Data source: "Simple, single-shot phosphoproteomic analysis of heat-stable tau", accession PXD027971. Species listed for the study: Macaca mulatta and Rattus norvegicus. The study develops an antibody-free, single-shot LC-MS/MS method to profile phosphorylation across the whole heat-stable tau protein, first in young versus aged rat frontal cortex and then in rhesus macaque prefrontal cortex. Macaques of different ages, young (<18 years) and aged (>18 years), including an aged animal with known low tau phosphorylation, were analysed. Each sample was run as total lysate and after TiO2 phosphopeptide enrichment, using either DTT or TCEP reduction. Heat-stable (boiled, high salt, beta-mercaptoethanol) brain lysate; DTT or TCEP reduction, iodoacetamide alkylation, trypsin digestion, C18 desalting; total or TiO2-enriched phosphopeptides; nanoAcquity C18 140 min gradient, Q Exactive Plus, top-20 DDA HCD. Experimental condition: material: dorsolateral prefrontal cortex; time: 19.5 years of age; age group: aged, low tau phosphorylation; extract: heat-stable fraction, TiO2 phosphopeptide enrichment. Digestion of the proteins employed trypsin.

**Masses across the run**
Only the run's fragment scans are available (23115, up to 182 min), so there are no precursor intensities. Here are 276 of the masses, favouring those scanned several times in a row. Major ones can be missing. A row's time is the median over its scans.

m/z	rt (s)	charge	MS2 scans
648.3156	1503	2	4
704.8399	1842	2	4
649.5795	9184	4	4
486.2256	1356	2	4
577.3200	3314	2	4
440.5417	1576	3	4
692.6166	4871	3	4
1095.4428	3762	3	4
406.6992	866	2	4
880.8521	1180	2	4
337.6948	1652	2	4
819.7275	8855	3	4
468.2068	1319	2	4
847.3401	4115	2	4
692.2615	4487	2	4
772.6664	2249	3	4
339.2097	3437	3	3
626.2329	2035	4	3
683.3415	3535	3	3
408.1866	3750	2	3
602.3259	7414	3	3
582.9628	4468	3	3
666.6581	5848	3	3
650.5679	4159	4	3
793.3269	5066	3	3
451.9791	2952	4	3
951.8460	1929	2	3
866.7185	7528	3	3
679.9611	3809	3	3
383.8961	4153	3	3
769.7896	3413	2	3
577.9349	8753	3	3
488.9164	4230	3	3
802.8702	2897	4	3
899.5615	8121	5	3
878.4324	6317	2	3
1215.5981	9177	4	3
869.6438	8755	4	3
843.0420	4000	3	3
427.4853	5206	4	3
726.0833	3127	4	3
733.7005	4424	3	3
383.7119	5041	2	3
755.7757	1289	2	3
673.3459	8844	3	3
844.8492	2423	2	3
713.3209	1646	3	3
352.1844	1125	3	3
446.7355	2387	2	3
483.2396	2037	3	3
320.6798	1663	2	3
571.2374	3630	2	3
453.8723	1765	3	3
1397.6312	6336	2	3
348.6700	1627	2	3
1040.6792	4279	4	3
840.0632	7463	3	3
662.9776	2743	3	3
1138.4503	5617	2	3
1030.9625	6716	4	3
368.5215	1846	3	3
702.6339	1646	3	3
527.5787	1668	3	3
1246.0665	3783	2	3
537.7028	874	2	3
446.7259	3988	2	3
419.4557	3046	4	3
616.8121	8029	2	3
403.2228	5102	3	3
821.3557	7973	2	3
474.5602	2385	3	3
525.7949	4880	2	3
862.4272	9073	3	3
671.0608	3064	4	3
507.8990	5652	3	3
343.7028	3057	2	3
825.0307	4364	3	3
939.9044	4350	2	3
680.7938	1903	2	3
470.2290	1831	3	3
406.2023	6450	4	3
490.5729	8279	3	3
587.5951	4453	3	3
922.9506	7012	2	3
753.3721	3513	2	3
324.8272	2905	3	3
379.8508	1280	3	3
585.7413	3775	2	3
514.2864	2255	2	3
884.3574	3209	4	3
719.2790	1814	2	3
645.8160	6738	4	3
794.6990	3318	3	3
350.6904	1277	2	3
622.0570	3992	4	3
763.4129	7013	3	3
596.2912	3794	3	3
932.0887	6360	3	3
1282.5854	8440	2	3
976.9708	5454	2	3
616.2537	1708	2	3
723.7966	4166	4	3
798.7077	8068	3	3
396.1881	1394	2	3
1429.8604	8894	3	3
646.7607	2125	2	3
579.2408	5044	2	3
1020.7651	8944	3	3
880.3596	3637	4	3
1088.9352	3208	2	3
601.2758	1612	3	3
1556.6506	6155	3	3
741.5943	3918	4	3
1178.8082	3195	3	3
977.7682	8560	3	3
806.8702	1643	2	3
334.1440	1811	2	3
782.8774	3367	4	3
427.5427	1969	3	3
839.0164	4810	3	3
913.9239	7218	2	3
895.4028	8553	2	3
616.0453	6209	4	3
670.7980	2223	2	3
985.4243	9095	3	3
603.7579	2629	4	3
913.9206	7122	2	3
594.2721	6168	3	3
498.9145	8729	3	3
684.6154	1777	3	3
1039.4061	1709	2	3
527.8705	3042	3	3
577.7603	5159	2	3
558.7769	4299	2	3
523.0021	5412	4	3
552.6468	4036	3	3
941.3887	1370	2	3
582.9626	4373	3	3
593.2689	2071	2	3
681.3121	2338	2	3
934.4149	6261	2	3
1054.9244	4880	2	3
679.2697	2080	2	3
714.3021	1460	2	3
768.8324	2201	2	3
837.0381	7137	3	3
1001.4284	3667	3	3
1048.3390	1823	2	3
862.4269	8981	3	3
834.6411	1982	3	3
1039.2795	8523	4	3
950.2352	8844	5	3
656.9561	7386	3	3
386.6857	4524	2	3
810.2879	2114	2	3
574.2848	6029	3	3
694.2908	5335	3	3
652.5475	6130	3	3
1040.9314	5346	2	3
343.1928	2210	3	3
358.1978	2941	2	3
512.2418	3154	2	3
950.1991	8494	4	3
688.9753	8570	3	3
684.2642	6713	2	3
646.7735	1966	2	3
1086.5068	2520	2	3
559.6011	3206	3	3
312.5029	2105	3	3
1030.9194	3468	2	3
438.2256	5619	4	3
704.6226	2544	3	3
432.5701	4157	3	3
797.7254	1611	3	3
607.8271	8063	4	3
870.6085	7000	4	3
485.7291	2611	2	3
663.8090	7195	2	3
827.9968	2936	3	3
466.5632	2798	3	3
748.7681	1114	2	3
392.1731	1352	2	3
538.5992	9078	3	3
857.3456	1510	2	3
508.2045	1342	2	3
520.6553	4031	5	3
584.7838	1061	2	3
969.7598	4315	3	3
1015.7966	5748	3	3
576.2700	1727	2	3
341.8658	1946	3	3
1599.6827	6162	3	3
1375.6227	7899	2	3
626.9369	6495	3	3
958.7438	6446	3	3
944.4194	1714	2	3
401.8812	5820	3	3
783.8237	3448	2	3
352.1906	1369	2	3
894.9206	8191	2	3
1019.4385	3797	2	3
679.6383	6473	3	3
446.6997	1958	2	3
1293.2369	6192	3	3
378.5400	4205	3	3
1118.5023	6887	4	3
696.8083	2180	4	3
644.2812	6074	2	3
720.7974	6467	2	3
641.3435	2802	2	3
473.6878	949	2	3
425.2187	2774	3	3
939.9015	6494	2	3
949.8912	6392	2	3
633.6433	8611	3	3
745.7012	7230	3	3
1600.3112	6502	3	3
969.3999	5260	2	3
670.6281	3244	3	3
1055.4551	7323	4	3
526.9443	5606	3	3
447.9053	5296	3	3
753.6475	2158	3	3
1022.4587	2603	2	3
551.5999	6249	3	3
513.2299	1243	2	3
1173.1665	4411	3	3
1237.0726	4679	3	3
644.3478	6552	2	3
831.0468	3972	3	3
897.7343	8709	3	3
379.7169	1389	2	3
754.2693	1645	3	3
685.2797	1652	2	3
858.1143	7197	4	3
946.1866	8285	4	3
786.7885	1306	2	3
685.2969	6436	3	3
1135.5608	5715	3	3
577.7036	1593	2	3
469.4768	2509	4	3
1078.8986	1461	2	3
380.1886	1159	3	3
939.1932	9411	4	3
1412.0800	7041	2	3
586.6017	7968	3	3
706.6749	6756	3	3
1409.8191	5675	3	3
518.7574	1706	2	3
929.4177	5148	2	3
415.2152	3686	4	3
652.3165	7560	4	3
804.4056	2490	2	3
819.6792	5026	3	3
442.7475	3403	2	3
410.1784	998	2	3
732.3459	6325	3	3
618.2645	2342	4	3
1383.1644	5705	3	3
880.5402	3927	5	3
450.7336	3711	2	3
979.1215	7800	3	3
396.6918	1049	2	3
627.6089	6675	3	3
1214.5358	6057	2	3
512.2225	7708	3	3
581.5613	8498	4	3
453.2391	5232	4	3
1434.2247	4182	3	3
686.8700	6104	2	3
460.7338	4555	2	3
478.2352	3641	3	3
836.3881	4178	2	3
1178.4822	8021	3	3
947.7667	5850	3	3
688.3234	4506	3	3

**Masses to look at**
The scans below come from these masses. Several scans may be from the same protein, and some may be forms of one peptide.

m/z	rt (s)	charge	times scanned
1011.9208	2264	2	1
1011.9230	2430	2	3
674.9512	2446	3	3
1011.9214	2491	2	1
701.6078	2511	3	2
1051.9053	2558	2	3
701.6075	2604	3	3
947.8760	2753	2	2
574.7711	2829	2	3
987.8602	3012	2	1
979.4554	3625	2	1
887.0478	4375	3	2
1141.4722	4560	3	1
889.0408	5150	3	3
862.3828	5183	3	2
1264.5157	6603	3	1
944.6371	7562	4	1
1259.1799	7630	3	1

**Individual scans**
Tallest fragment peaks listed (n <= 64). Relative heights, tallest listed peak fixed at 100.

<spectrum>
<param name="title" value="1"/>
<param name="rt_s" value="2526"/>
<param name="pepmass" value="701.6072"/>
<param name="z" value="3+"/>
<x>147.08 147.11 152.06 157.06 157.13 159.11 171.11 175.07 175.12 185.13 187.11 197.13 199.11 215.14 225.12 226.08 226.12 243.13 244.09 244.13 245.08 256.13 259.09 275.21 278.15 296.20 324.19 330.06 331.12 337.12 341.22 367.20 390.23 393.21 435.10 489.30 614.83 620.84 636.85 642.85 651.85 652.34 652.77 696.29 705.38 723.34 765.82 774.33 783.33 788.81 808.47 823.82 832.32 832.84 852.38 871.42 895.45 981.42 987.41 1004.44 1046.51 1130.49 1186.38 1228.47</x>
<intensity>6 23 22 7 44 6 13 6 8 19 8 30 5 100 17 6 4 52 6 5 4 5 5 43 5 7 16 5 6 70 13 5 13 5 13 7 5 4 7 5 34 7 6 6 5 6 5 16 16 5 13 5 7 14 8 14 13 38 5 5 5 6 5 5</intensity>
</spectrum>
Rank 1: ELVSSSSSGS(ph)DS(ph)DSEVDKK [0.45] / ELVSSSSS(ph)GSDS(ph)DSEVDKK [0.10] / ELVSS(ph)SSSGSDS(ph)DSEVDKK [0.10] / ELVSSS(ph)SSGSDS(ph)DSEVDKK [0.10]
Positional isomers that this scan does not fully resolve.
Protein: Activated RNA polymerase II transcriptional coactivator p15 (SUB1, F7AF44), if the peptide is right
Interpreted peaks under the best match:
mz,ion
147.11,y1
187.11,y3-NH3^2
215.14,a2
225.12,b2-H2O
243.13,b2
275.21,y2
324.19,b3-H2O
390.23,y3
489.30,y4
705.38,y6
832.32,y16-H3PO4^2
987.41,y8
1228.47,y11-H3PO4

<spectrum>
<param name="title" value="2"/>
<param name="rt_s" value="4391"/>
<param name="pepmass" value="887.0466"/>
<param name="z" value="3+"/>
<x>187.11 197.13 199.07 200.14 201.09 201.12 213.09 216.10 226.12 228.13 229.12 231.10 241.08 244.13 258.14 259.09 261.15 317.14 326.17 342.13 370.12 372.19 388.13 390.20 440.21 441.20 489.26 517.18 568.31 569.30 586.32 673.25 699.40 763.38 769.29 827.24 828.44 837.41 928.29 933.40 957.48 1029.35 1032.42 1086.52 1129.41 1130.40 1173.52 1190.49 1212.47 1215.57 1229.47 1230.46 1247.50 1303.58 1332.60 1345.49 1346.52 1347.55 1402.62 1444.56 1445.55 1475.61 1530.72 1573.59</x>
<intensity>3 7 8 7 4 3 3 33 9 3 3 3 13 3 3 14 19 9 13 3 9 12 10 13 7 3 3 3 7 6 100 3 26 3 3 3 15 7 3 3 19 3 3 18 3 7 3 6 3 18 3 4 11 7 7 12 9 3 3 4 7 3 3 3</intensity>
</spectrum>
Rank 1: SQTT(ph)TGRDSDTDVEEEELPVENK [0.35] / SQTTTGRDS(ph)DTDVEEEELPVENK [0.30] / SQTTT(ph)GRDSDTDVEEEELPVENK [0.25]
Positional isomers that this scan does not fully resolve.
Protein: Mediator of DNA damage checkpoint protein 1 (MDC1, Q5TM68)
Interpreted peaks under the best match:
mz,ion
197.13,int PV
199.07,b2-NH3
201.12,int VE-CO
216.10,b2
229.12,int VE
231.10,int EE-CO
241.08,int EE-H2O
244.13,y2-NH3
259.09,int EE
261.15,y2
317.14,b3
326.17,int PVE
370.12,int EEE-H2O
372.19,y3-H2O
388.13,int EEE
390.20,y3
440.21,int PVEN
489.26,y4
517.18,int EEEE
568.31,y5-H2O
569.30,y5-NH3
586.32,y5
673.25,b12^2
699.40,y6
828.44,y7
957.48,y8
1086.52,y9
1129.41,b10
1173.52,y21-H3PO4^2
1212.47,b11-H2O
1215.57,y10
1230.46,b11
1247.50,b12-H3PO4
1345.49,b12
1444.56,b13
1475.61,b14-H3PO4
1530.72,y13
1573.59,b14

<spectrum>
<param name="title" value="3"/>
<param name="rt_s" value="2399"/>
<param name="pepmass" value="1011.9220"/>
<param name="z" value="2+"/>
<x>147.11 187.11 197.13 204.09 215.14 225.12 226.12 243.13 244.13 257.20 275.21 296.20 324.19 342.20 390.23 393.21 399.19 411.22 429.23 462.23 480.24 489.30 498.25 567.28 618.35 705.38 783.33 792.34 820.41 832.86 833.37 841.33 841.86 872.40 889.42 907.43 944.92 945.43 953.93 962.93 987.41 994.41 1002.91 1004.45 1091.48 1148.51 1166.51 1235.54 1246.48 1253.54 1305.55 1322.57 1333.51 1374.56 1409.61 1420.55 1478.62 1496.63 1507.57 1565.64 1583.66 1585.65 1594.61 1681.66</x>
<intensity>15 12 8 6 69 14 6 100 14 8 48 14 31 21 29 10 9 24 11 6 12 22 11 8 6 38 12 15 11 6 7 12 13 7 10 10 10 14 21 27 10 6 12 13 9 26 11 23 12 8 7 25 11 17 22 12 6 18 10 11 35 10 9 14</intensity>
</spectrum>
Rank 1: ELVSSSSSGSDS(ph)DSEVDKK [0.60] / ELVSSSSSGS(ph)DSDSEVDKK [0.35]
Positional isomers that this scan does not fully resolve.
Protein: Activated RNA polymerase II transcriptional coactivator p15 (SUB1, F7AF44)
Interpreted peaks under the best match:
mz,ion
147.11,y1
187.11,int VS
215.14,a2
225.12,b2-H2O
243.13,b2
244.13,int DK
257.20,y2-H2O
275.21,y2
324.19,b3-H2O
342.20,b3
390.23,y3
411.22,b4-H2O
429.23,b4
489.30,y4
498.25,b5-H2O
618.35,y5
705.38,y6
792.34,y16-H3PO4^2
820.41,y7
841.33,y16^2
841.86,y17-H3PO4^2
889.42,y8-H3PO4
962.93,precursor-H3PO4^2
987.41,y8
1002.91,precursor-H2O^2
1004.45,y9-H3PO4
1091.48,y10-H3PO4
1148.51,y11-H3PO4
1235.54,y12-H3PO4
1246.48,y11
1322.57,y13-H3PO4
1333.51,y12
1409.61,y14-H3PO4
1420.55,y13
1496.63,y15-H3PO4
1507.57,y14
1583.66,y16-H3PO4
1594.61,y15
1681.66,y16

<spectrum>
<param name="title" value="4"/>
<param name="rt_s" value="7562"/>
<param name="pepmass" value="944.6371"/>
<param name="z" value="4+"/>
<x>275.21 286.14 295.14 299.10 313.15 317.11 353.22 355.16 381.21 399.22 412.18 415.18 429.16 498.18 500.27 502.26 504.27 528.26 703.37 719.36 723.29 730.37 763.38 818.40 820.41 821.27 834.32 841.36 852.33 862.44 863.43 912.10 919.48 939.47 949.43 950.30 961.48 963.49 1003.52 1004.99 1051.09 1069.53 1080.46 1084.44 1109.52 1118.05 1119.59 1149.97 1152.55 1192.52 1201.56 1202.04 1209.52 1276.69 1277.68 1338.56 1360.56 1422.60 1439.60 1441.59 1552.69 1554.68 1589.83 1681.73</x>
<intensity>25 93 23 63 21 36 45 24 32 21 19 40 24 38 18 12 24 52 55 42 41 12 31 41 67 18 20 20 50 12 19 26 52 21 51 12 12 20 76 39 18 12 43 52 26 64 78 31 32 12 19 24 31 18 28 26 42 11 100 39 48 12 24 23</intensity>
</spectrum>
Rank 1: EGVIEPDTDS(ph)PQEMGDENAEITEEMMDQANDKK [0.90] / EGVIEPDT(ph)DSPQEMGDENAEITEEMMDQANDKK [0.10]
Positional isomers that this scan does not fully resolve.
Protein: STI1 domain-containing protein (EGK_03075, G7N3X8)
Interpreted peaks under the best match:
mz,ion
275.21,y2
286.14,b3
355.16,int PQE
381.21,b4-H2O
399.22,b4
429.16,int PDTD
504.27,y4
528.26,b5
703.37,y6
818.40,y7
841.36,y14^2
949.43,y8
1051.09,y27^3
1080.46,y9
1084.44,y19^2
1149.97,y20^2
1209.52,y10
1338.56,y11
1422.60,y12-NH3
1439.60,y12
1552.69,y13
1681.73,y14

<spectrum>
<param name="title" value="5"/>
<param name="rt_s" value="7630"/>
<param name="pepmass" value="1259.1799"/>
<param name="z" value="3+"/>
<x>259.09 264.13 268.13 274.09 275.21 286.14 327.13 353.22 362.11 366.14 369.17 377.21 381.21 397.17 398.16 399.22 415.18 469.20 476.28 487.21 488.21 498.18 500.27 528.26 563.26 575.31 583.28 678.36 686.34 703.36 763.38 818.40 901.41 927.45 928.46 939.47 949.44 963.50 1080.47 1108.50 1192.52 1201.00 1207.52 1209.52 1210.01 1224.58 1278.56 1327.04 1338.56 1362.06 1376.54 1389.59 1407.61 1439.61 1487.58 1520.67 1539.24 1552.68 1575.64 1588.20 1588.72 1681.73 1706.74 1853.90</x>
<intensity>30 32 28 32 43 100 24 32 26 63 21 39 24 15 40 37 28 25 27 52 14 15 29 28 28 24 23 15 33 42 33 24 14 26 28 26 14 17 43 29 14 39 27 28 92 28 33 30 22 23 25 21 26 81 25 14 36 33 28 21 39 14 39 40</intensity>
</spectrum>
The same neutral mass as scan 4, in a different charge state. Recurring here: that scan's y7, y8, y9, y10, y11, y12, y13 and y14.
Rank 1: EGVIEPDTDS(ph)PQEMGDENAEITEEMMDQANDKK [0.85] / EGVIEPDT(ph)DSPQEMGDENAEITEEMMDQANDKK [0.10]
Positional isomers that this scan does not fully resolve.
Protein: STI1 domain-containing protein (EGK_03075, G7N3X8)
Interpreted peaks under the best match:
mz,ion
268.13,b3-H2O
275.21,y2
286.14,b3
381.21,b4-H2O
399.22,b4
500.27,a5
528.26,b5
575.31,y5
686.34,y6-NH3
703.36,y6
818.40,y7
949.44,y8
1080.47,y9
1209.52,y10
1327.04,y23^2
1338.56,y11
1439.61,y12
1552.68,y13
1575.64,y28-H3PO4^2
1681.73,y14

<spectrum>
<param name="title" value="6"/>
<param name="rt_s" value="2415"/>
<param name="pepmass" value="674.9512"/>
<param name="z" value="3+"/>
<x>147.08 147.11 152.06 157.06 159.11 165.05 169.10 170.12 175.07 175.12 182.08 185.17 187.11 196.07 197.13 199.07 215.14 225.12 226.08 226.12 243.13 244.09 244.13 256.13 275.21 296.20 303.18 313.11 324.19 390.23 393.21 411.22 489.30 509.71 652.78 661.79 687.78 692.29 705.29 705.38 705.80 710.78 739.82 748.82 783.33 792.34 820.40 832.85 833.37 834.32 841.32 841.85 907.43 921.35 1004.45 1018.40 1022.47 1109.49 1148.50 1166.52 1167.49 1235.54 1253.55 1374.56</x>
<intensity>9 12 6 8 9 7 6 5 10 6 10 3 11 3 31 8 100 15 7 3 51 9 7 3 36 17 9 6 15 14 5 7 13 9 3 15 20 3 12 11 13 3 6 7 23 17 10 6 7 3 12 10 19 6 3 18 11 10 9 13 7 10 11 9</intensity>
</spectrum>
Rank 1: ELVSSSS(ph)SGSDSDSEVDKK [0.80] / ELVSSSSS(ph)GSDSDSEVDKK [0.15]
Positional isomers that this scan does not fully resolve.
Protein: Activated RNA polymerase II transcriptional coactivator p15 (SUB1, F7AF44)
Interpreted peaks under the best match:
mz,ion
147.08,int SS-CO
147.11,y1
157.06,int SS-H2O
175.07,int SS
187.11,y3-NH3^2
215.14,a2
225.12,b2-H2O
243.13,b2
275.21,y2
324.19,b3-H2O
390.23,y3
411.22,b4-H2O
489.30,y4
661.79,y13-H3PO4^2
705.29,y14-H3PO4^2
705.38,y6
710.78,y13^2
748.82,y15-H3PO4^2
792.34,y16-H3PO4^2
820.40,y7
841.32,y16^2
907.43,y8
1004.45,y9-H2O
1022.47,y9
1109.49,y10
1148.50,y11-H2O
1166.52,y11
1235.54,y12-H2O
1253.55,y12

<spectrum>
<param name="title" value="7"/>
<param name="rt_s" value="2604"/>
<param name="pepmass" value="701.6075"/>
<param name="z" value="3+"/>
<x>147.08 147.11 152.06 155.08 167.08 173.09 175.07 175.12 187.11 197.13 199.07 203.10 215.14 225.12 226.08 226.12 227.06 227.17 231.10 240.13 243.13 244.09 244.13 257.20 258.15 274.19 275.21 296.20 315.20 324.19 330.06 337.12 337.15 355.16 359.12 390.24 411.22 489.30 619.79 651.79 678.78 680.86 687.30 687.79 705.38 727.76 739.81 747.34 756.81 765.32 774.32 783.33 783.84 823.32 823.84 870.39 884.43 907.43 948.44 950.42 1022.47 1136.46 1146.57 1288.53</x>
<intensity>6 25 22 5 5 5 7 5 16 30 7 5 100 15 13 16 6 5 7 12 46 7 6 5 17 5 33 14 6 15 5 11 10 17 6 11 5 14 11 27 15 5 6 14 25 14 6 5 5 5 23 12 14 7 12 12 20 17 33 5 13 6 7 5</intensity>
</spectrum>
Rank 1: ELVSSS(ph)S(ph)SGSDSDSEVDKK [0.10] / ELVS(ph)S(ph)SSSGSDSDSEVDKK [0.10] / ELVSSSS(ph)S(ph)GSDSDSEVDKK [0.05] / ELVS(ph)SS(ph)SSGSDSDSEVDKK [0.05]
Positional isomers that this scan does not fully resolve.
Protein: Activated RNA polymerase II transcriptional coactivator p15 (SUB1, F7AF44), if the peptide is right
Interpreted peaks under the best match:
mz,ion
147.11,y1
187.11,y3-NH3^2
215.14,a2
225.12,b2-H2O
243.13,b2
257.20,y2-H2O
275.21,y2
324.19,b3-H2O
390.24,y3
411.22,b4-H2O
489.30,y4
705.38,y6
907.43,y8
1022.47,y9

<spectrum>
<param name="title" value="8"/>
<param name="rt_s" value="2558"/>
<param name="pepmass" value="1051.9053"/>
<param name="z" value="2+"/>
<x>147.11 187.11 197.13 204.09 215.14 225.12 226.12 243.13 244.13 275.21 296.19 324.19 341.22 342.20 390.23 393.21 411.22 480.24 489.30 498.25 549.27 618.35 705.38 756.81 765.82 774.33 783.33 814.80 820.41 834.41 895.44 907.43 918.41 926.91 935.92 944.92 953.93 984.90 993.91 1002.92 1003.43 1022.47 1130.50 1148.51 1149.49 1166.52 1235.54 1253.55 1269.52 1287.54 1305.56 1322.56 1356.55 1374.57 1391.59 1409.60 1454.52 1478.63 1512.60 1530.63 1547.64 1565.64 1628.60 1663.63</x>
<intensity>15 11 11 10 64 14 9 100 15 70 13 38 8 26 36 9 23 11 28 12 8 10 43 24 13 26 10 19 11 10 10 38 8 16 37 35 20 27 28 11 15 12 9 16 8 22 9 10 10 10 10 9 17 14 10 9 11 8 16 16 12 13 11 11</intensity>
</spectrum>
Rank 1: ELVS(ph)SSS(ph)SGSDSDSEVDKK [0.35] / ELVSS(ph)SS(ph)SGSDSDSEVDKK [0.25] / ELVS(ph)SS(ph)SSGSDSDSEVDKK [0.10] / ELVSS(ph)S(ph)SSGSDSDSEVDKK [0.10]
Positional isomers that this scan does not fully resolve.
Protein: Activated RNA polymerase II transcriptional coactivator p15 (SUB1, F7AF44), if the peptide is right
Interpreted peaks under the best match:
mz,ion
147.11,y1
215.14,a2
225.12,b2-H2O
243.13,b2
244.13,int DK
275.21,y2
324.19,b3-H2O
342.20,b3
390.23,y3
411.22,b4-H3PO4
489.30,y4
498.25,b5-H3PO4
618.35,y5
705.38,y6
820.41,y7
907.43,y8
1002.92,precursor-H3PO4^2
1022.47,y9
1148.51,y11-H2O
1149.49,y11-NH3
1166.52,y11
1235.54,y12-H2O
1253.55,y12
1322.56,y13-H3PO4
1409.60,y14-H3PO4
1663.63,y16-H3PO4

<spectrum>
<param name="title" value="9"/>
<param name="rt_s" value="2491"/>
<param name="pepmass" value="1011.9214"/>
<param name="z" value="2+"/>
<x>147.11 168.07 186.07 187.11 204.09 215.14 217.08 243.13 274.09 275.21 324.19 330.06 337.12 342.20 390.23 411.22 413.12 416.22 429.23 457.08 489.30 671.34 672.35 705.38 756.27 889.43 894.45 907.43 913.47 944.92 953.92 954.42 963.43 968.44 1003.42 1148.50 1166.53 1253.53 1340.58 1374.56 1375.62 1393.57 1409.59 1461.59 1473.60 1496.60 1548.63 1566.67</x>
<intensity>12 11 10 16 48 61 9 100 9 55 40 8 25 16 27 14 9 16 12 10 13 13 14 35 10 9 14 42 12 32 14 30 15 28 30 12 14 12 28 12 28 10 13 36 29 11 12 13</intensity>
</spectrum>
Rank 1: ELVSSS(ph)SSGSDSDSEVDKK [0.60] / ELVSS(ph)SSSGSDSDSEVDKK [0.15] / ELVS(ph)SSSSGSDSDSEVDKK [0.10] / ELVSSSS(ph)SGSDSDSEVDKK [0.05]
Positional isomers that this scan does not fully resolve.
Protein: Activated RNA polymerase II transcriptional coactivator p15 (SUB1, F7AF44)
Interpreted peaks under the best match:
mz,ion
147.11,y1
187.11,int VS
215.14,a2
217.08,int SE
243.13,b2
275.21,y2
324.19,b3-H2O
342.20,b3
390.23,y3
411.22,b4-H2O
429.23,b4
489.30,y4
705.38,y6
889.43,y8-H2O
907.43,y8
1003.42,precursor-NH3^2
1148.50,y11-H2O
1166.53,y11
1253.53,y12
1340.58,y13
1409.59,y14-H3PO4

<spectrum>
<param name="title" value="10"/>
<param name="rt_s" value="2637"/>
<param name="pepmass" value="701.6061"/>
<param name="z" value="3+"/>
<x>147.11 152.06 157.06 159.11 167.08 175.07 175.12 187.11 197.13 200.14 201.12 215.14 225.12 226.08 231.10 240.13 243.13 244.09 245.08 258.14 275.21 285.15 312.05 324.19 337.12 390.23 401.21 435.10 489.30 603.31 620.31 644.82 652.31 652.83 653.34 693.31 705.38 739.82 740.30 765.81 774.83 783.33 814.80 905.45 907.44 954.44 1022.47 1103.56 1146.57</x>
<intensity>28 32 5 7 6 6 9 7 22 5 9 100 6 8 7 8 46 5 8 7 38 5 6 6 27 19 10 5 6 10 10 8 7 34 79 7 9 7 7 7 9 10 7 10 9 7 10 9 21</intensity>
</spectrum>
Rank 1: ELVSS(ph)S(ph)SSGSDSDSEVDKK [0.10] / ELVSS(ph)SS(ph)SGSDSDSEVDKK [0.05] / ELVS(ph)S(ph)SSSGSDSDSEVDKK [0.05] / ELVS(ph)SS(ph)SSGSDSDSEVDKK [0.05]
Positional isomers that this scan does not fully resolve.
Protein: Activated RNA polymerase II transcriptional coactivator p15 (SUB1, F7AF44), if the peptide is right
Interpreted peaks under the best match:
mz,ion
147.11,y1
187.11,y3-NH3^2
215.14,a2
225.12,b2-H2O
243.13,b2
275.21,y2
324.19,b3-H2O
390.23,y3
489.30,y4
705.38,y6
907.44,y8
1022.47,y9

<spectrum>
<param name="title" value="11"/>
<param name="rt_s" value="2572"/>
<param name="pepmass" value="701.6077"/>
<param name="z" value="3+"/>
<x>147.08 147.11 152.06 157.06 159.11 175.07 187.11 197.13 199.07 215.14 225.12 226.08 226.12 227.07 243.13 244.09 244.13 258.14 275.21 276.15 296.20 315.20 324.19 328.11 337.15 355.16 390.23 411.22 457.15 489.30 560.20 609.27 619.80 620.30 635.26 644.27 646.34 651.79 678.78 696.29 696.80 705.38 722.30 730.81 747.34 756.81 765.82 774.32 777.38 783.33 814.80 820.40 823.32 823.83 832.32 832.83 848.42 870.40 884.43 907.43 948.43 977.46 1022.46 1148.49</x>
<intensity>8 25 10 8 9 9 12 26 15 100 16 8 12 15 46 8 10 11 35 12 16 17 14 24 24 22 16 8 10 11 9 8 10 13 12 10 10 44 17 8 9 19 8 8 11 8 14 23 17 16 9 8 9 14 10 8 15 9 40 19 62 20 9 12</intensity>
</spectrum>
Rank 1: ELVSSS(ph)S(ph)SGSDSDSEVDKK [0.10] / ELVSSSSS(ph)GS(ph)DSDSEVDKK [0.10] / ELVSSS(ph)SSGS(ph)DSDSEVDKK [0.05] / ELVSSSS(ph)SGS(ph)DSDSEVDKK [0.05]
Positional isomers that this scan does not fully resolve.
Protein: Activated RNA polymerase II transcriptional coactivator p15 (SUB1, F7AF44), if the peptide is right
Interpreted peaks under the best match:
mz,ion
147.11,y1
187.11,y3-NH3^2
215.14,a2
225.12,b2-H2O
243.13,b2
275.21,y2
324.19,b3-H2O
390.23,y3
411.22,b4-H2O
489.30,y4
705.38,y6
820.40,y7
832.32,y16-H3PO4^2
907.43,y8
1022.46,y9
1148.49,y11-H2O

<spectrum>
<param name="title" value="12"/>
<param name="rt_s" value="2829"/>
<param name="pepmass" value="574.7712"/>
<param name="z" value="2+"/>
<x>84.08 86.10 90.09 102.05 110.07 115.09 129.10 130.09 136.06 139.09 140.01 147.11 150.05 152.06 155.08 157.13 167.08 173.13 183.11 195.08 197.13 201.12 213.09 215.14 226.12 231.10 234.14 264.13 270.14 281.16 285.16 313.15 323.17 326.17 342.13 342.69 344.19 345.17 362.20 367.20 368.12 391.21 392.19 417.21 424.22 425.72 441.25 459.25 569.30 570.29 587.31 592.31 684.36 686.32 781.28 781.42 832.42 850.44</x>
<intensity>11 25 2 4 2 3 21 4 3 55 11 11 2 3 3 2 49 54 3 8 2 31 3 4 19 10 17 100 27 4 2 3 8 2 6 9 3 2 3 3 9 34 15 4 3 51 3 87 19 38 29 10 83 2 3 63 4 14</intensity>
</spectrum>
Rank 1: SLS(ph)PPQPQSK [0.99]
Protein: BAR/IMD domain-containing adapter protein 2 (EGK_09078, G7NH84)
Interpreted peaks:
mz,ion
84.08,immonium K-NH3
86.10,immonium L/I
129.10,y1-H2O
130.09,y1-NH3
147.11,y1
173.13,a2
183.11,b2-H2O
201.12,b2
226.12,int PQ
234.14,y2
270.14,b3-H3PO4
285.16,y5-H2O^2
313.15,int PQS
323.17,int PPQ
342.69,y6^2
345.17,y3-NH3
362.20,y3
367.20,b4-H3PO4
368.12,b3
391.21,y7^2
425.72,y8-H3PO4^2
441.25,y4-H2O
459.25,y4
569.30,y5-H2O
570.29,y5-NH3
587.31,y5
592.31,b6-H3PO4
684.36,y6
781.42,y7
850.44,y8-H3PO4

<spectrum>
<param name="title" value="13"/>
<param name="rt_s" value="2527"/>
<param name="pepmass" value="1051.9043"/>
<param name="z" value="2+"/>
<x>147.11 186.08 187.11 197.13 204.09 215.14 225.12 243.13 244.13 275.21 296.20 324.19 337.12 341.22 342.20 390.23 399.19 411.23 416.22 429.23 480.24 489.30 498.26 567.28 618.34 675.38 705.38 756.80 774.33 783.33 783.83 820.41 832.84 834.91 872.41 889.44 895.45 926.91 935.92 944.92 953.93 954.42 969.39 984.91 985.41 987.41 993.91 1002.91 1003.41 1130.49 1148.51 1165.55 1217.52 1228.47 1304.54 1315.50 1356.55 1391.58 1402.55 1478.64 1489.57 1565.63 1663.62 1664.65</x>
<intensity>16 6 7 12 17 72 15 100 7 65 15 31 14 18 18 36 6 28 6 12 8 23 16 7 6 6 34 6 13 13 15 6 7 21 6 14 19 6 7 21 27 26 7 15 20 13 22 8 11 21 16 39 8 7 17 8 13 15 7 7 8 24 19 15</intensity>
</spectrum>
Rank 1: ELVSSSSS(ph)GSDS(ph)DSEVDKK [0.75] / ELVSSSS(ph)SGSDS(ph)DSEVDKK [0.10] / ELVSSSSSGS(ph)DS(ph)DSEVDKK [0.10]
Positional isomers that this scan does not fully resolve.
Protein: Activated RNA polymerase II transcriptional coactivator p15 (SUB1, F7AF44)
Interpreted peaks under the best match:
mz,ion
147.11,y1
187.11,int VS
215.14,a2
225.12,b2-H2O
243.13,b2
275.21,y2
324.19,b3-H2O
342.20,b3
390.23,y3
411.23,b4-H2O
429.23,b4
489.30,y4
498.26,b5-H2O
618.34,y5
705.38,y6
820.41,y7
889.44,y8-H3PO4
969.39,y8-H2O
987.41,y8
1002.91,precursor-H3PO4^2
1003.41,precursor-H3PO4^2 iso1
1148.51,y11-H3PO4
1228.47,y11-H2O
1315.50,y12-H3PO4
1402.55,y13-H3PO4
1489.57,y14-H3PO4
1663.62,y16-H3PO4

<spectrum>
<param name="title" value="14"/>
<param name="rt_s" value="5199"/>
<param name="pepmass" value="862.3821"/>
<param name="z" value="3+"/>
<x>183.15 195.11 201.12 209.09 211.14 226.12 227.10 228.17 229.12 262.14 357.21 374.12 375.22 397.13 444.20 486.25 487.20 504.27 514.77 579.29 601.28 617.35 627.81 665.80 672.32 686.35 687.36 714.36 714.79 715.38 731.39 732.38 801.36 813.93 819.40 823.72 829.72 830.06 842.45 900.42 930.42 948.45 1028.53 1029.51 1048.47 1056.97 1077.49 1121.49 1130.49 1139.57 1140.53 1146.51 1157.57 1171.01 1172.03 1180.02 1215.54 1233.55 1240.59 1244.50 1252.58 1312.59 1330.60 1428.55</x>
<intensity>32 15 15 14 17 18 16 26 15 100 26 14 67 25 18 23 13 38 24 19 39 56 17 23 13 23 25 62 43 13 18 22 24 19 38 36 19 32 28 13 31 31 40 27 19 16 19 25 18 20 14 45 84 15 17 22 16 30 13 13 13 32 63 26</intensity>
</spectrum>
Rank 1: KVEEDLKADEPSS(ph)EESDLEIDK [0.90] / KVEEDLKADEPS(ph)SEESDLEIDK [0.05]
Positional isomers that this scan does not fully resolve.
Protein: STI1 domain-containing protein (EGK_03075, G7N3X8)
Interpreted peaks under the best match:
mz,ion
201.12,int VE-CO
209.09,int EP-H2O
211.14,b2-NH3
227.10,int EP
228.17,b2
229.12,int VE
262.14,y2
357.21,b3
374.12,int EED
375.22,y3
444.20,int KADE
486.25,b4
487.20,int EEDL
504.27,y4
514.77,b9^2
579.29,b10^2
601.28,b5
617.35,y5
627.81,b11^2
665.80,y12-H3PO4^2
714.36,b6
714.79,y12^2
732.38,y6
819.40,y7
829.72,precursor-H3PO4^3
830.06,precursor-H3PO4^3 iso1
842.45,b7
948.45,y8
1028.53,b9
1056.97,b19-H3PO4^2
1077.49,y9
1130.49,y20-H3PO4^2
1139.57,b10-H2O
1140.53,b10-NH3
1146.51,y10-H3PO4
1157.57,b10
1180.02,y21-H3PO4^2
1233.55,y11-H3PO4
1244.50,y10
1330.60,y12-H3PO4
1428.55,y12

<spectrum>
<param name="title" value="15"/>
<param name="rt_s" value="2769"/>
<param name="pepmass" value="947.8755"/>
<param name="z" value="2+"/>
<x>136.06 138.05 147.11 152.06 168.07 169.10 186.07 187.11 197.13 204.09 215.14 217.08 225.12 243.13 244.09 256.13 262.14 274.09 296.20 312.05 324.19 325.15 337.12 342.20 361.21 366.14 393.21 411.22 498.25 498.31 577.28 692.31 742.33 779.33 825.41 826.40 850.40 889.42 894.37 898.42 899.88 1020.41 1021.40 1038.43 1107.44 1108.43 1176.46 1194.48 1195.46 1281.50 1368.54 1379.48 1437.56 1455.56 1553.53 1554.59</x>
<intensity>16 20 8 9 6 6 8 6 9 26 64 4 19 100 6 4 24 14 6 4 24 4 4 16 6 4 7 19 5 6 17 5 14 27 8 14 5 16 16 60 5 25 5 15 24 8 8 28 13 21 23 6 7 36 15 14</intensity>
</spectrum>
Rank 1: ELVSSSSS(ph)GSDSDSEVDK [0.70] / ELVSSSSSGS(ph)DSDSEVDK [0.15] / ELVSSSS(ph)SGSDSDSEVDK [0.10]
Positional isomers that this scan does not fully resolve.
Protein: Activated RNA polymerase II transcriptional coactivator p15 (SUB1, F7AF44)
Interpreted peaks under the best match:
mz,ion
147.11,y1
169.10,int VS-H2O
187.11,int VS
215.14,a2
217.08,int SE
225.12,b2-H2O
243.13,b2
262.14,y2
324.19,b3-H2O
342.20,b3
361.21,y3
411.22,b4-H2O
577.28,y5
692.31,y6
779.33,y7
894.37,y8
1020.41,y10-H2O
1021.40,y10-NH3
1038.43,y10
1107.44,y11-H3PO4
1194.48,y12-H3PO4
1281.50,y13-H3PO4
1368.54,y14-H3PO4
1379.48,y13
1455.56,y15-H3PO4
1553.53,y15

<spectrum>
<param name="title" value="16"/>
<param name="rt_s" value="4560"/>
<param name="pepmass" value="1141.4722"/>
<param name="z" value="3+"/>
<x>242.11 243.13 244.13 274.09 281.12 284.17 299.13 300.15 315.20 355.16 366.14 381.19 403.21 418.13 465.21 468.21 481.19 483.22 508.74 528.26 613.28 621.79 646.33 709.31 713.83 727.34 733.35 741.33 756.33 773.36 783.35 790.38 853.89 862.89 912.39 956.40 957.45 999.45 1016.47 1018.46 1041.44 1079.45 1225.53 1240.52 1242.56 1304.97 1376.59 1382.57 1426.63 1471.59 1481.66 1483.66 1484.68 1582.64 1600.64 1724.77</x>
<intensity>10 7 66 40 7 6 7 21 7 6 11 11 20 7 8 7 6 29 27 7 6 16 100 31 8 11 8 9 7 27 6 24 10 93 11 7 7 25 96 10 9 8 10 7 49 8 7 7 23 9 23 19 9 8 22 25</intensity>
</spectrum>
Rank 1: LEEGVAS(ph)DEETEEAEPGSGPSPEPEGSPPAHPQ [0.90] / LEEGVASDEET(ph)EEAEPGSGPSPEPEGSPPAHPQ [0.10]
Positional isomers that this scan does not fully resolve.
Protein: Myosin heavy chain 14 (MYH14, F7HPP8)
Interpreted peaks under the best match:
mz,ion
242.11,int PGS
243.13,b2
244.13,y2
299.13,int PGSG
355.16,int AEPG
381.19,y3
403.21,int PPAH
468.21,int PEGSP
483.22,int PGSGPS
508.74,y10^2
528.26,b5
613.28,y12-NH3^2
621.79,y12^2
646.33,y6
713.83,y14^2
733.35,y7
773.36,y8-NH3
783.35,b8-H3PO4
790.38,y8
853.89,y18-H2O^2
862.89,y18^2
912.39,b9-H3PO4
999.45,y10-NH3
1016.47,y10
1018.46,y21-H2O^2
1041.44,b10-H3PO4
1225.53,y12-NH3
1242.56,y12
1426.63,y14
1471.59,b14-H3PO4
1483.66,y15
1600.64,b15-H3PO4
1724.77,y18

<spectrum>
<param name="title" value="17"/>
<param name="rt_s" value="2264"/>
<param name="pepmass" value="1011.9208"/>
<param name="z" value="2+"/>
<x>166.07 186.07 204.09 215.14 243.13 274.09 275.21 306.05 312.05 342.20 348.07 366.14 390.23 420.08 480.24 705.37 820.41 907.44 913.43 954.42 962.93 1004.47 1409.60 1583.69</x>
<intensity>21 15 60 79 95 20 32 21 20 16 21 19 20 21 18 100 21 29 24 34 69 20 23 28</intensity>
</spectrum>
Rank 1: ELVSSSS(ph)SGSDSDSEVDKK [0.25] / ELVSSSSSGS(ph)DSDSEVDKK [0.25] / ELVSSSSS(ph)GSDSDSEVDKK [0.20] / ELVSSS(ph)SSGSDSDSEVDKK [0.15]
Positional isomers that this scan does not fully resolve.
Protein: Activated RNA polymerase II transcriptional coactivator p15 (SUB1, F7AF44), if the peptide is right
Interpreted peaks under the best match:
mz,ion
215.14,a2
243.13,b2
275.21,y2
342.20,b3
390.23,y3
705.37,y6
820.41,y7
907.44,y8
962.93,precursor-H3PO4^2
1409.60,y14-H3PO4
1583.69,y16-H3PO4

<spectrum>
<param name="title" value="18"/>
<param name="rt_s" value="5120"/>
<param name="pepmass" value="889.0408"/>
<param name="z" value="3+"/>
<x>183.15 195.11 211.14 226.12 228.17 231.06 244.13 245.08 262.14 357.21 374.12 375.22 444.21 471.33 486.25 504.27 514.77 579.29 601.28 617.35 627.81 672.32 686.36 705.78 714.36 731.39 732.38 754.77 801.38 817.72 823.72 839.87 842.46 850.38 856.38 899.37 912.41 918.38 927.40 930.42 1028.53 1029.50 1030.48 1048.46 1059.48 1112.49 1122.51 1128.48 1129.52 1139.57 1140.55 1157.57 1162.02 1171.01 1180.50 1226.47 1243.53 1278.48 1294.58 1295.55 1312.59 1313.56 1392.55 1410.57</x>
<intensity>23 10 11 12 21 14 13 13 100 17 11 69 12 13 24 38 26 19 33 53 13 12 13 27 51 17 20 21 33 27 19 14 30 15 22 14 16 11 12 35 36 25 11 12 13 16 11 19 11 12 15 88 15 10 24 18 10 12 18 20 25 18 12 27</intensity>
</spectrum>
Compared with scan 14, this peptide measures about 79.98 Da heavier. Shared peaks include scan 14's b10, b10^2, b11^2, y2, y3, y4, y5 and y6. Moved by the same mass, divided by the ion's charge: that scan's y7 to 899.37, y12^2 to 754.77.
Rank 1: KVEEDLKADEPSS(ph)EES(ph)DLEIDK [0.85] / KVEEDLKADEPS(ph)SEES(ph)DLEIDK [0.10]
Positional isomers that this scan does not fully resolve.
Protein: STI1 domain-containing protein (EGK_03075, G7N3X8)
Interpreted peaks under the best match:
mz,ion
211.14,b2-NH3
228.17,b2
244.13,y2-H2O
245.08,int ED
262.14,y2
357.21,b3
374.12,int EED
375.22,y3
444.21,int KADE
486.25,b4
504.27,y4
514.77,b9^2
579.29,b10^2
601.28,b5
617.35,y5
627.81,b11^2
705.78,y12-H3PO4^2
714.36,b6
732.38,y6
754.77,y12^2
842.46,b7
856.38,precursor-H3PO4^3
899.37,y7
918.38,b16-H3PO4^2
1028.53,b9
1059.48,y9-H3PO4
1140.55,b10-NH3
1157.57,b10
1226.47,y10-H3PO4
1410.57,y12-H3PO4

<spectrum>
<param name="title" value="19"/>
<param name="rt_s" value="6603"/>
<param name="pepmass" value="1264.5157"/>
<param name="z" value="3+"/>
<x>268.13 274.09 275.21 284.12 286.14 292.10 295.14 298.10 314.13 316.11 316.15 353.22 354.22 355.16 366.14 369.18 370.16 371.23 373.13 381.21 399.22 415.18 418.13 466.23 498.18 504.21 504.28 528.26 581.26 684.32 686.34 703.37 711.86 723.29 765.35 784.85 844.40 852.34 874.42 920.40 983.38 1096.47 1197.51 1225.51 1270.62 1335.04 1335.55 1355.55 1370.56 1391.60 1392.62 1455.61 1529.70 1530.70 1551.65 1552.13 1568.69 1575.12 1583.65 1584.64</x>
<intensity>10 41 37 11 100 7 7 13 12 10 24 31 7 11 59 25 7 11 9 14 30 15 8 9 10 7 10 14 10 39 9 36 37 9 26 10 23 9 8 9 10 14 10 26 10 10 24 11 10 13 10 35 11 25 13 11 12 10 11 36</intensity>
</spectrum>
Compared with scan 4, the neutral mass is about 16.01 Da heavier. Shared peaks include scan 4's b3, b4, b5, y2, y4 and y6. Shifted by that mass: that scan's y9 to 1096.47, y10 to 1225.51, y12 to 1455.61, y13 to 1568.69.
Rank 1: EGVIEPDTDS(ph)PQEMGDENAEITEEM(ox)MDQANDKK [0.70] / EGVIEPDT(ph)DSPQEMGDENAEITEEM(ox)MDQANDKK [0.10] / EGVIEPDT(ph)DSPQEMGDENAEITEEMM(ox)DQANDKK [0.10]
Positional isomers that this scan does not fully resolve.
Protein: STI1 domain-containing protein (EGK_03075, G7N3X8)
Interpreted peaks under the best match:
mz,ion
268.13,b3-H2O
275.21,y2
286.14,b3
314.13,int PDT
355.16,int PQE
371.23,a4
381.21,b4-H2O
399.22,b4
504.28,y4
528.26,b5
686.34,y6-NH3
703.37,y6
784.85,y13^2
1096.47,y9
1225.51,y10
1335.04,y23^2
1335.55,y23^2 iso1
1391.60,y12-CH4SO
1455.61,y12
1551.65,y13-NH3
1568.69,y13
1583.65,y28-H3PO4^2

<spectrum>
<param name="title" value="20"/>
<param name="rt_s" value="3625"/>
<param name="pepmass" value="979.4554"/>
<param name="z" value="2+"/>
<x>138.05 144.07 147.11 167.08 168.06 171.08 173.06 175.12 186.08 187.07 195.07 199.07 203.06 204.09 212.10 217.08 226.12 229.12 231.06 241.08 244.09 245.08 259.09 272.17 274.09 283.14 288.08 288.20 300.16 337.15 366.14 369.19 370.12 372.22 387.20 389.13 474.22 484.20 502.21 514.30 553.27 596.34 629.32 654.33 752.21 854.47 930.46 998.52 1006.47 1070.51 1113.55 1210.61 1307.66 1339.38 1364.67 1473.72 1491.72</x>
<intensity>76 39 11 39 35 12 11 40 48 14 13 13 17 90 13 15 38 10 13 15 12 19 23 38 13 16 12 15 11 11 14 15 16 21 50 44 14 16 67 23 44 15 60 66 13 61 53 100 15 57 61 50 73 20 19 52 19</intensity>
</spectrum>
Rank 1: GNKSPS(ph)PPDGSPAATPEIR [0.90] / GNKS(ph)PSPPDGSPAATPEIR [0.05]
Positional isomers that this scan does not fully resolve.
Protein: Myc box-dependent-interacting protein 1 (EGK_05768, G7NB43)
Interpreted peaks under the best match:
mz,ion
173.06,int DG
175.12,y1
272.17,a3
283.14,b3-NH3
288.20,y2
300.16,b3
369.19,b4-H2O
387.20,b4
514.30,y4
553.27,b6-H3PO4
654.33,y13^2
854.47,y8
930.46,precursor-H3PO4^2
998.52,y10
1006.47,b11-H3PO4
1113.55,y11
1210.61,y12
1307.66,y13
1473.72,y15-H3PO4

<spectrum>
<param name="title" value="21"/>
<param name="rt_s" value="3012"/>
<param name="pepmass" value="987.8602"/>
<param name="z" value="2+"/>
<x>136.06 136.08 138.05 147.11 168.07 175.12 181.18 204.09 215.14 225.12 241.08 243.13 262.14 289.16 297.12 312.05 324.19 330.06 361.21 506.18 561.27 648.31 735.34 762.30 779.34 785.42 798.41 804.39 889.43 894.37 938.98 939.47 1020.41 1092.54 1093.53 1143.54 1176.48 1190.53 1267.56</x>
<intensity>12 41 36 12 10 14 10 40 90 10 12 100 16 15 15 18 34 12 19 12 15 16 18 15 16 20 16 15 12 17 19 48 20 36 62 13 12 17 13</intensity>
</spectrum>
Rank 1: ELVS(ph)SSSSGS(ph)DSDSEVDK [0.15] / ELVSSS(ph)SSGS(ph)DSDSEVDK [0.15] / ELVSS(ph)SSSGS(ph)DSDSEVDK [0.10] / ELVSSSS(ph)SGS(ph)DSDSEVDK [0.10]
Positional isomers that this scan does not fully resolve.
Protein: Activated RNA polymerase II transcriptional coactivator p15 (SUB1, F7AF44), if the peptide is right
Interpreted peaks under the best match:
mz,ion
147.11,y1
215.14,a2
225.12,b2-H2O
243.13,b2
262.14,y2
324.19,b3-H2O
361.21,y3
779.34,y7
894.37,y8
1020.41,y10-H3PO4

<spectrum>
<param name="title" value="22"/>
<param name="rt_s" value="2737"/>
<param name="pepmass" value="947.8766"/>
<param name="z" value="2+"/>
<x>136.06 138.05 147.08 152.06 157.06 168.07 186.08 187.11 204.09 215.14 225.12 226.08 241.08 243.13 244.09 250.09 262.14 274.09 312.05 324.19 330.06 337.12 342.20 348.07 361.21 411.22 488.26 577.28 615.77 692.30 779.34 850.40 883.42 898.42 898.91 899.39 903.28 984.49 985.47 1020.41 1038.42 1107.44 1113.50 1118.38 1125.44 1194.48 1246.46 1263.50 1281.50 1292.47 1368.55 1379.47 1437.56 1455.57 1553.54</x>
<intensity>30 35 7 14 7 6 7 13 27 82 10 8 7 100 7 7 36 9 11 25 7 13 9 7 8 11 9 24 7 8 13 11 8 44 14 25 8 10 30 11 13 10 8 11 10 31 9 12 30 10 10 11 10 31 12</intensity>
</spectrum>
Rank 1: ELVSSSS(ph)SGSDSDSEVDK [0.60] / ELVSSSSS(ph)GSDSDSEVDK [0.25] / ELVSSSSSGS(ph)DSDSEVDK [0.10]
Positional isomers that this scan does not fully resolve.
Protein: Activated RNA polymerase II transcriptional coactivator p15 (SUB1, F7AF44)
Interpreted peaks under the best match:
mz,ion
187.11,int VS
215.14,a2
225.12,b2-H2O
243.13,b2
262.14,y2
324.19,b3-H2O
342.20,b3
361.21,y3
411.22,b4-H2O
577.28,y5
692.30,y6
779.34,y7
1020.41,y10-H2O
1038.42,y10
1107.44,y11-H2O
1125.44,y11
1194.48,y12-H3PO4
1281.50,y13-H3PO4
1379.47,y13
1455.57,y15-H3PO4
1553.54,y15

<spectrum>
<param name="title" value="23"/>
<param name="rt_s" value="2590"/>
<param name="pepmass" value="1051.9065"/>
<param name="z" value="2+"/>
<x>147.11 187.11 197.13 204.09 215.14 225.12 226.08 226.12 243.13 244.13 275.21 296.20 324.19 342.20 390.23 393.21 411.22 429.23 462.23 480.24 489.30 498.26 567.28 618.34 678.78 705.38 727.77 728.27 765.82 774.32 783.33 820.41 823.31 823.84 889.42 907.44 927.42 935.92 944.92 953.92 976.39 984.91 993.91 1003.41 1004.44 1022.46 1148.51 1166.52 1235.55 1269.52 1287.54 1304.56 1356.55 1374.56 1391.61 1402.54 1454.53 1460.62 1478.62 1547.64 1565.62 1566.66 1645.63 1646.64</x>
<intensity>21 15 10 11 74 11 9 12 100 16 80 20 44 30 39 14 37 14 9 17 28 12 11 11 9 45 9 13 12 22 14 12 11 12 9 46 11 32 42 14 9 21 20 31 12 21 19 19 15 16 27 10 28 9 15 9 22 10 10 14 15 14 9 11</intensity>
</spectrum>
Rank 1: ELVSSSS(ph)S(ph)GSDSDSEVDKK [0.60] / ELVSSS(ph)SS(ph)GSDSDSEVDKK [0.10] / ELVSS(ph)SSS(ph)GSDSDSEVDKK [0.10] / ELVSSSS(ph)SGS(ph)DSDSEVDKK [0.05]
Positional isomers that this scan does not fully resolve.
Protein: Activated RNA polymerase II transcriptional coactivator p15 (SUB1, F7AF44)
Interpreted peaks under the best match:
mz,ion
147.11,y1
187.11,int VS
215.14,a2
225.12,b2-H2O
243.13,b2
244.13,int DK
275.21,y2
324.19,b3-H2O
342.20,b3
390.23,y3
411.22,b4-H2O
429.23,b4
489.30,y4
498.26,b5-H2O
618.34,y5
705.38,y6
820.41,y7
889.42,y8-H2O
907.44,y8
1022.46,y9
1148.51,y11-H2O
1166.52,y11
1235.55,y12-H3PO4
1402.54,y13-H3PO4

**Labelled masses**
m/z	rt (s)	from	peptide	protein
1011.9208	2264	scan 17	ELVSSSS(ph)SGSDSDSEVDKK (only a guess)	SUB1, if the peptide is right
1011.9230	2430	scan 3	ELVSSSSSGSDS(ph)DSEVDKK (site uncertain)	SUB1
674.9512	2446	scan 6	ELVSSSS(ph)SGSDSDSEVDKK (site uncertain)	SUB1
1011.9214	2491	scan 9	ELVSSS(ph)SSGSDSDSEVDKK (site uncertain)	SUB1
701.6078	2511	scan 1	ELVSSSSSGS(ph)DS(ph)DSEVDKK (only a guess)	SUB1, if the peptide is right
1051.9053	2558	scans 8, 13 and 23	ELVSSSSS(ph)GSDS(ph)DSEVDKK (site uncertain)	SUB1
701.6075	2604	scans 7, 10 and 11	ELVSSS(ph)S(ph)SGSDSDSEVDKK (only a guess)	SUB1, if the peptide is right
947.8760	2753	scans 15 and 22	ELVSSSSS(ph)GSDSDSEVDK (site uncertain)	SUB1
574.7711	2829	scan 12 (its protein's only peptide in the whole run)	SLS(ph)PPQPQSK	BAR/IMD domain-containing adapter protein 2 (G7NH84) (rests on one peptide)
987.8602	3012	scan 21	ELVS(ph)SSSSGS(ph)DSDSEVDK (only a guess)	SUB1, if the peptide is right
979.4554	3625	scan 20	GNKSPS(ph)PPDGSPAATPEIR (site uncertain)	Myc box-dependent-interacting protein 1 (G7NB43)
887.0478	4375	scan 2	SQTT(ph)TGRDSDTDVEEEELPVENK (site uncertain)	MDC1
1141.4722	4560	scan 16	LEEGVAS(ph)DEETEEAEPGSGPSPEPEGSPPAHPQ (site uncertain)	MYH14
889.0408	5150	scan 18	KVEEDLKADEPSS(ph)EES(ph)DLEIDK (site uncertain)	STI1 domain-containing protein (G7N3X8)
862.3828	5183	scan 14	KVEEDLKADEPSS(ph)EESDLEIDK (site uncertain)	STI1 domain-containing protein (G7N3X8)
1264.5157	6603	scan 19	EGVIEPDTDS(ph)PQEMGDENAEITEEM(ox)MDQANDKK (site uncertain)	STI1 domain-containing protein (G7N3X8)
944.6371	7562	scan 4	EGVIEPDTDS(ph)PQEMGDENAEITEEMMDQANDKK (site uncertain)	STI1 domain-containing protein (G7N3X8)
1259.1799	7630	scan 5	EGVIEPDTDS(ph)PQEMGDENAEITEEMMDQANDKK (site uncertain)	STI1 domain-containing protein (G7N3X8)

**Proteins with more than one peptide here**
- Scans 3, 6, 9, 13, 15, 22 and 23: 2 peptides of Activated RNA polymerase II transcriptional coactivator p15 (SUB1, F7AF44). These scans cover residues 6-24 of its 127 residues. Scans 1, 7, 8, 10, 11, 17 and 21 may belong here too.
- Scans 4, 5, 14, 18 and 19: 2 peptides of STI1 domain-containing protein (EGK_03075, G7N3X8). These scans cover residues 64-118 of its 371 residues.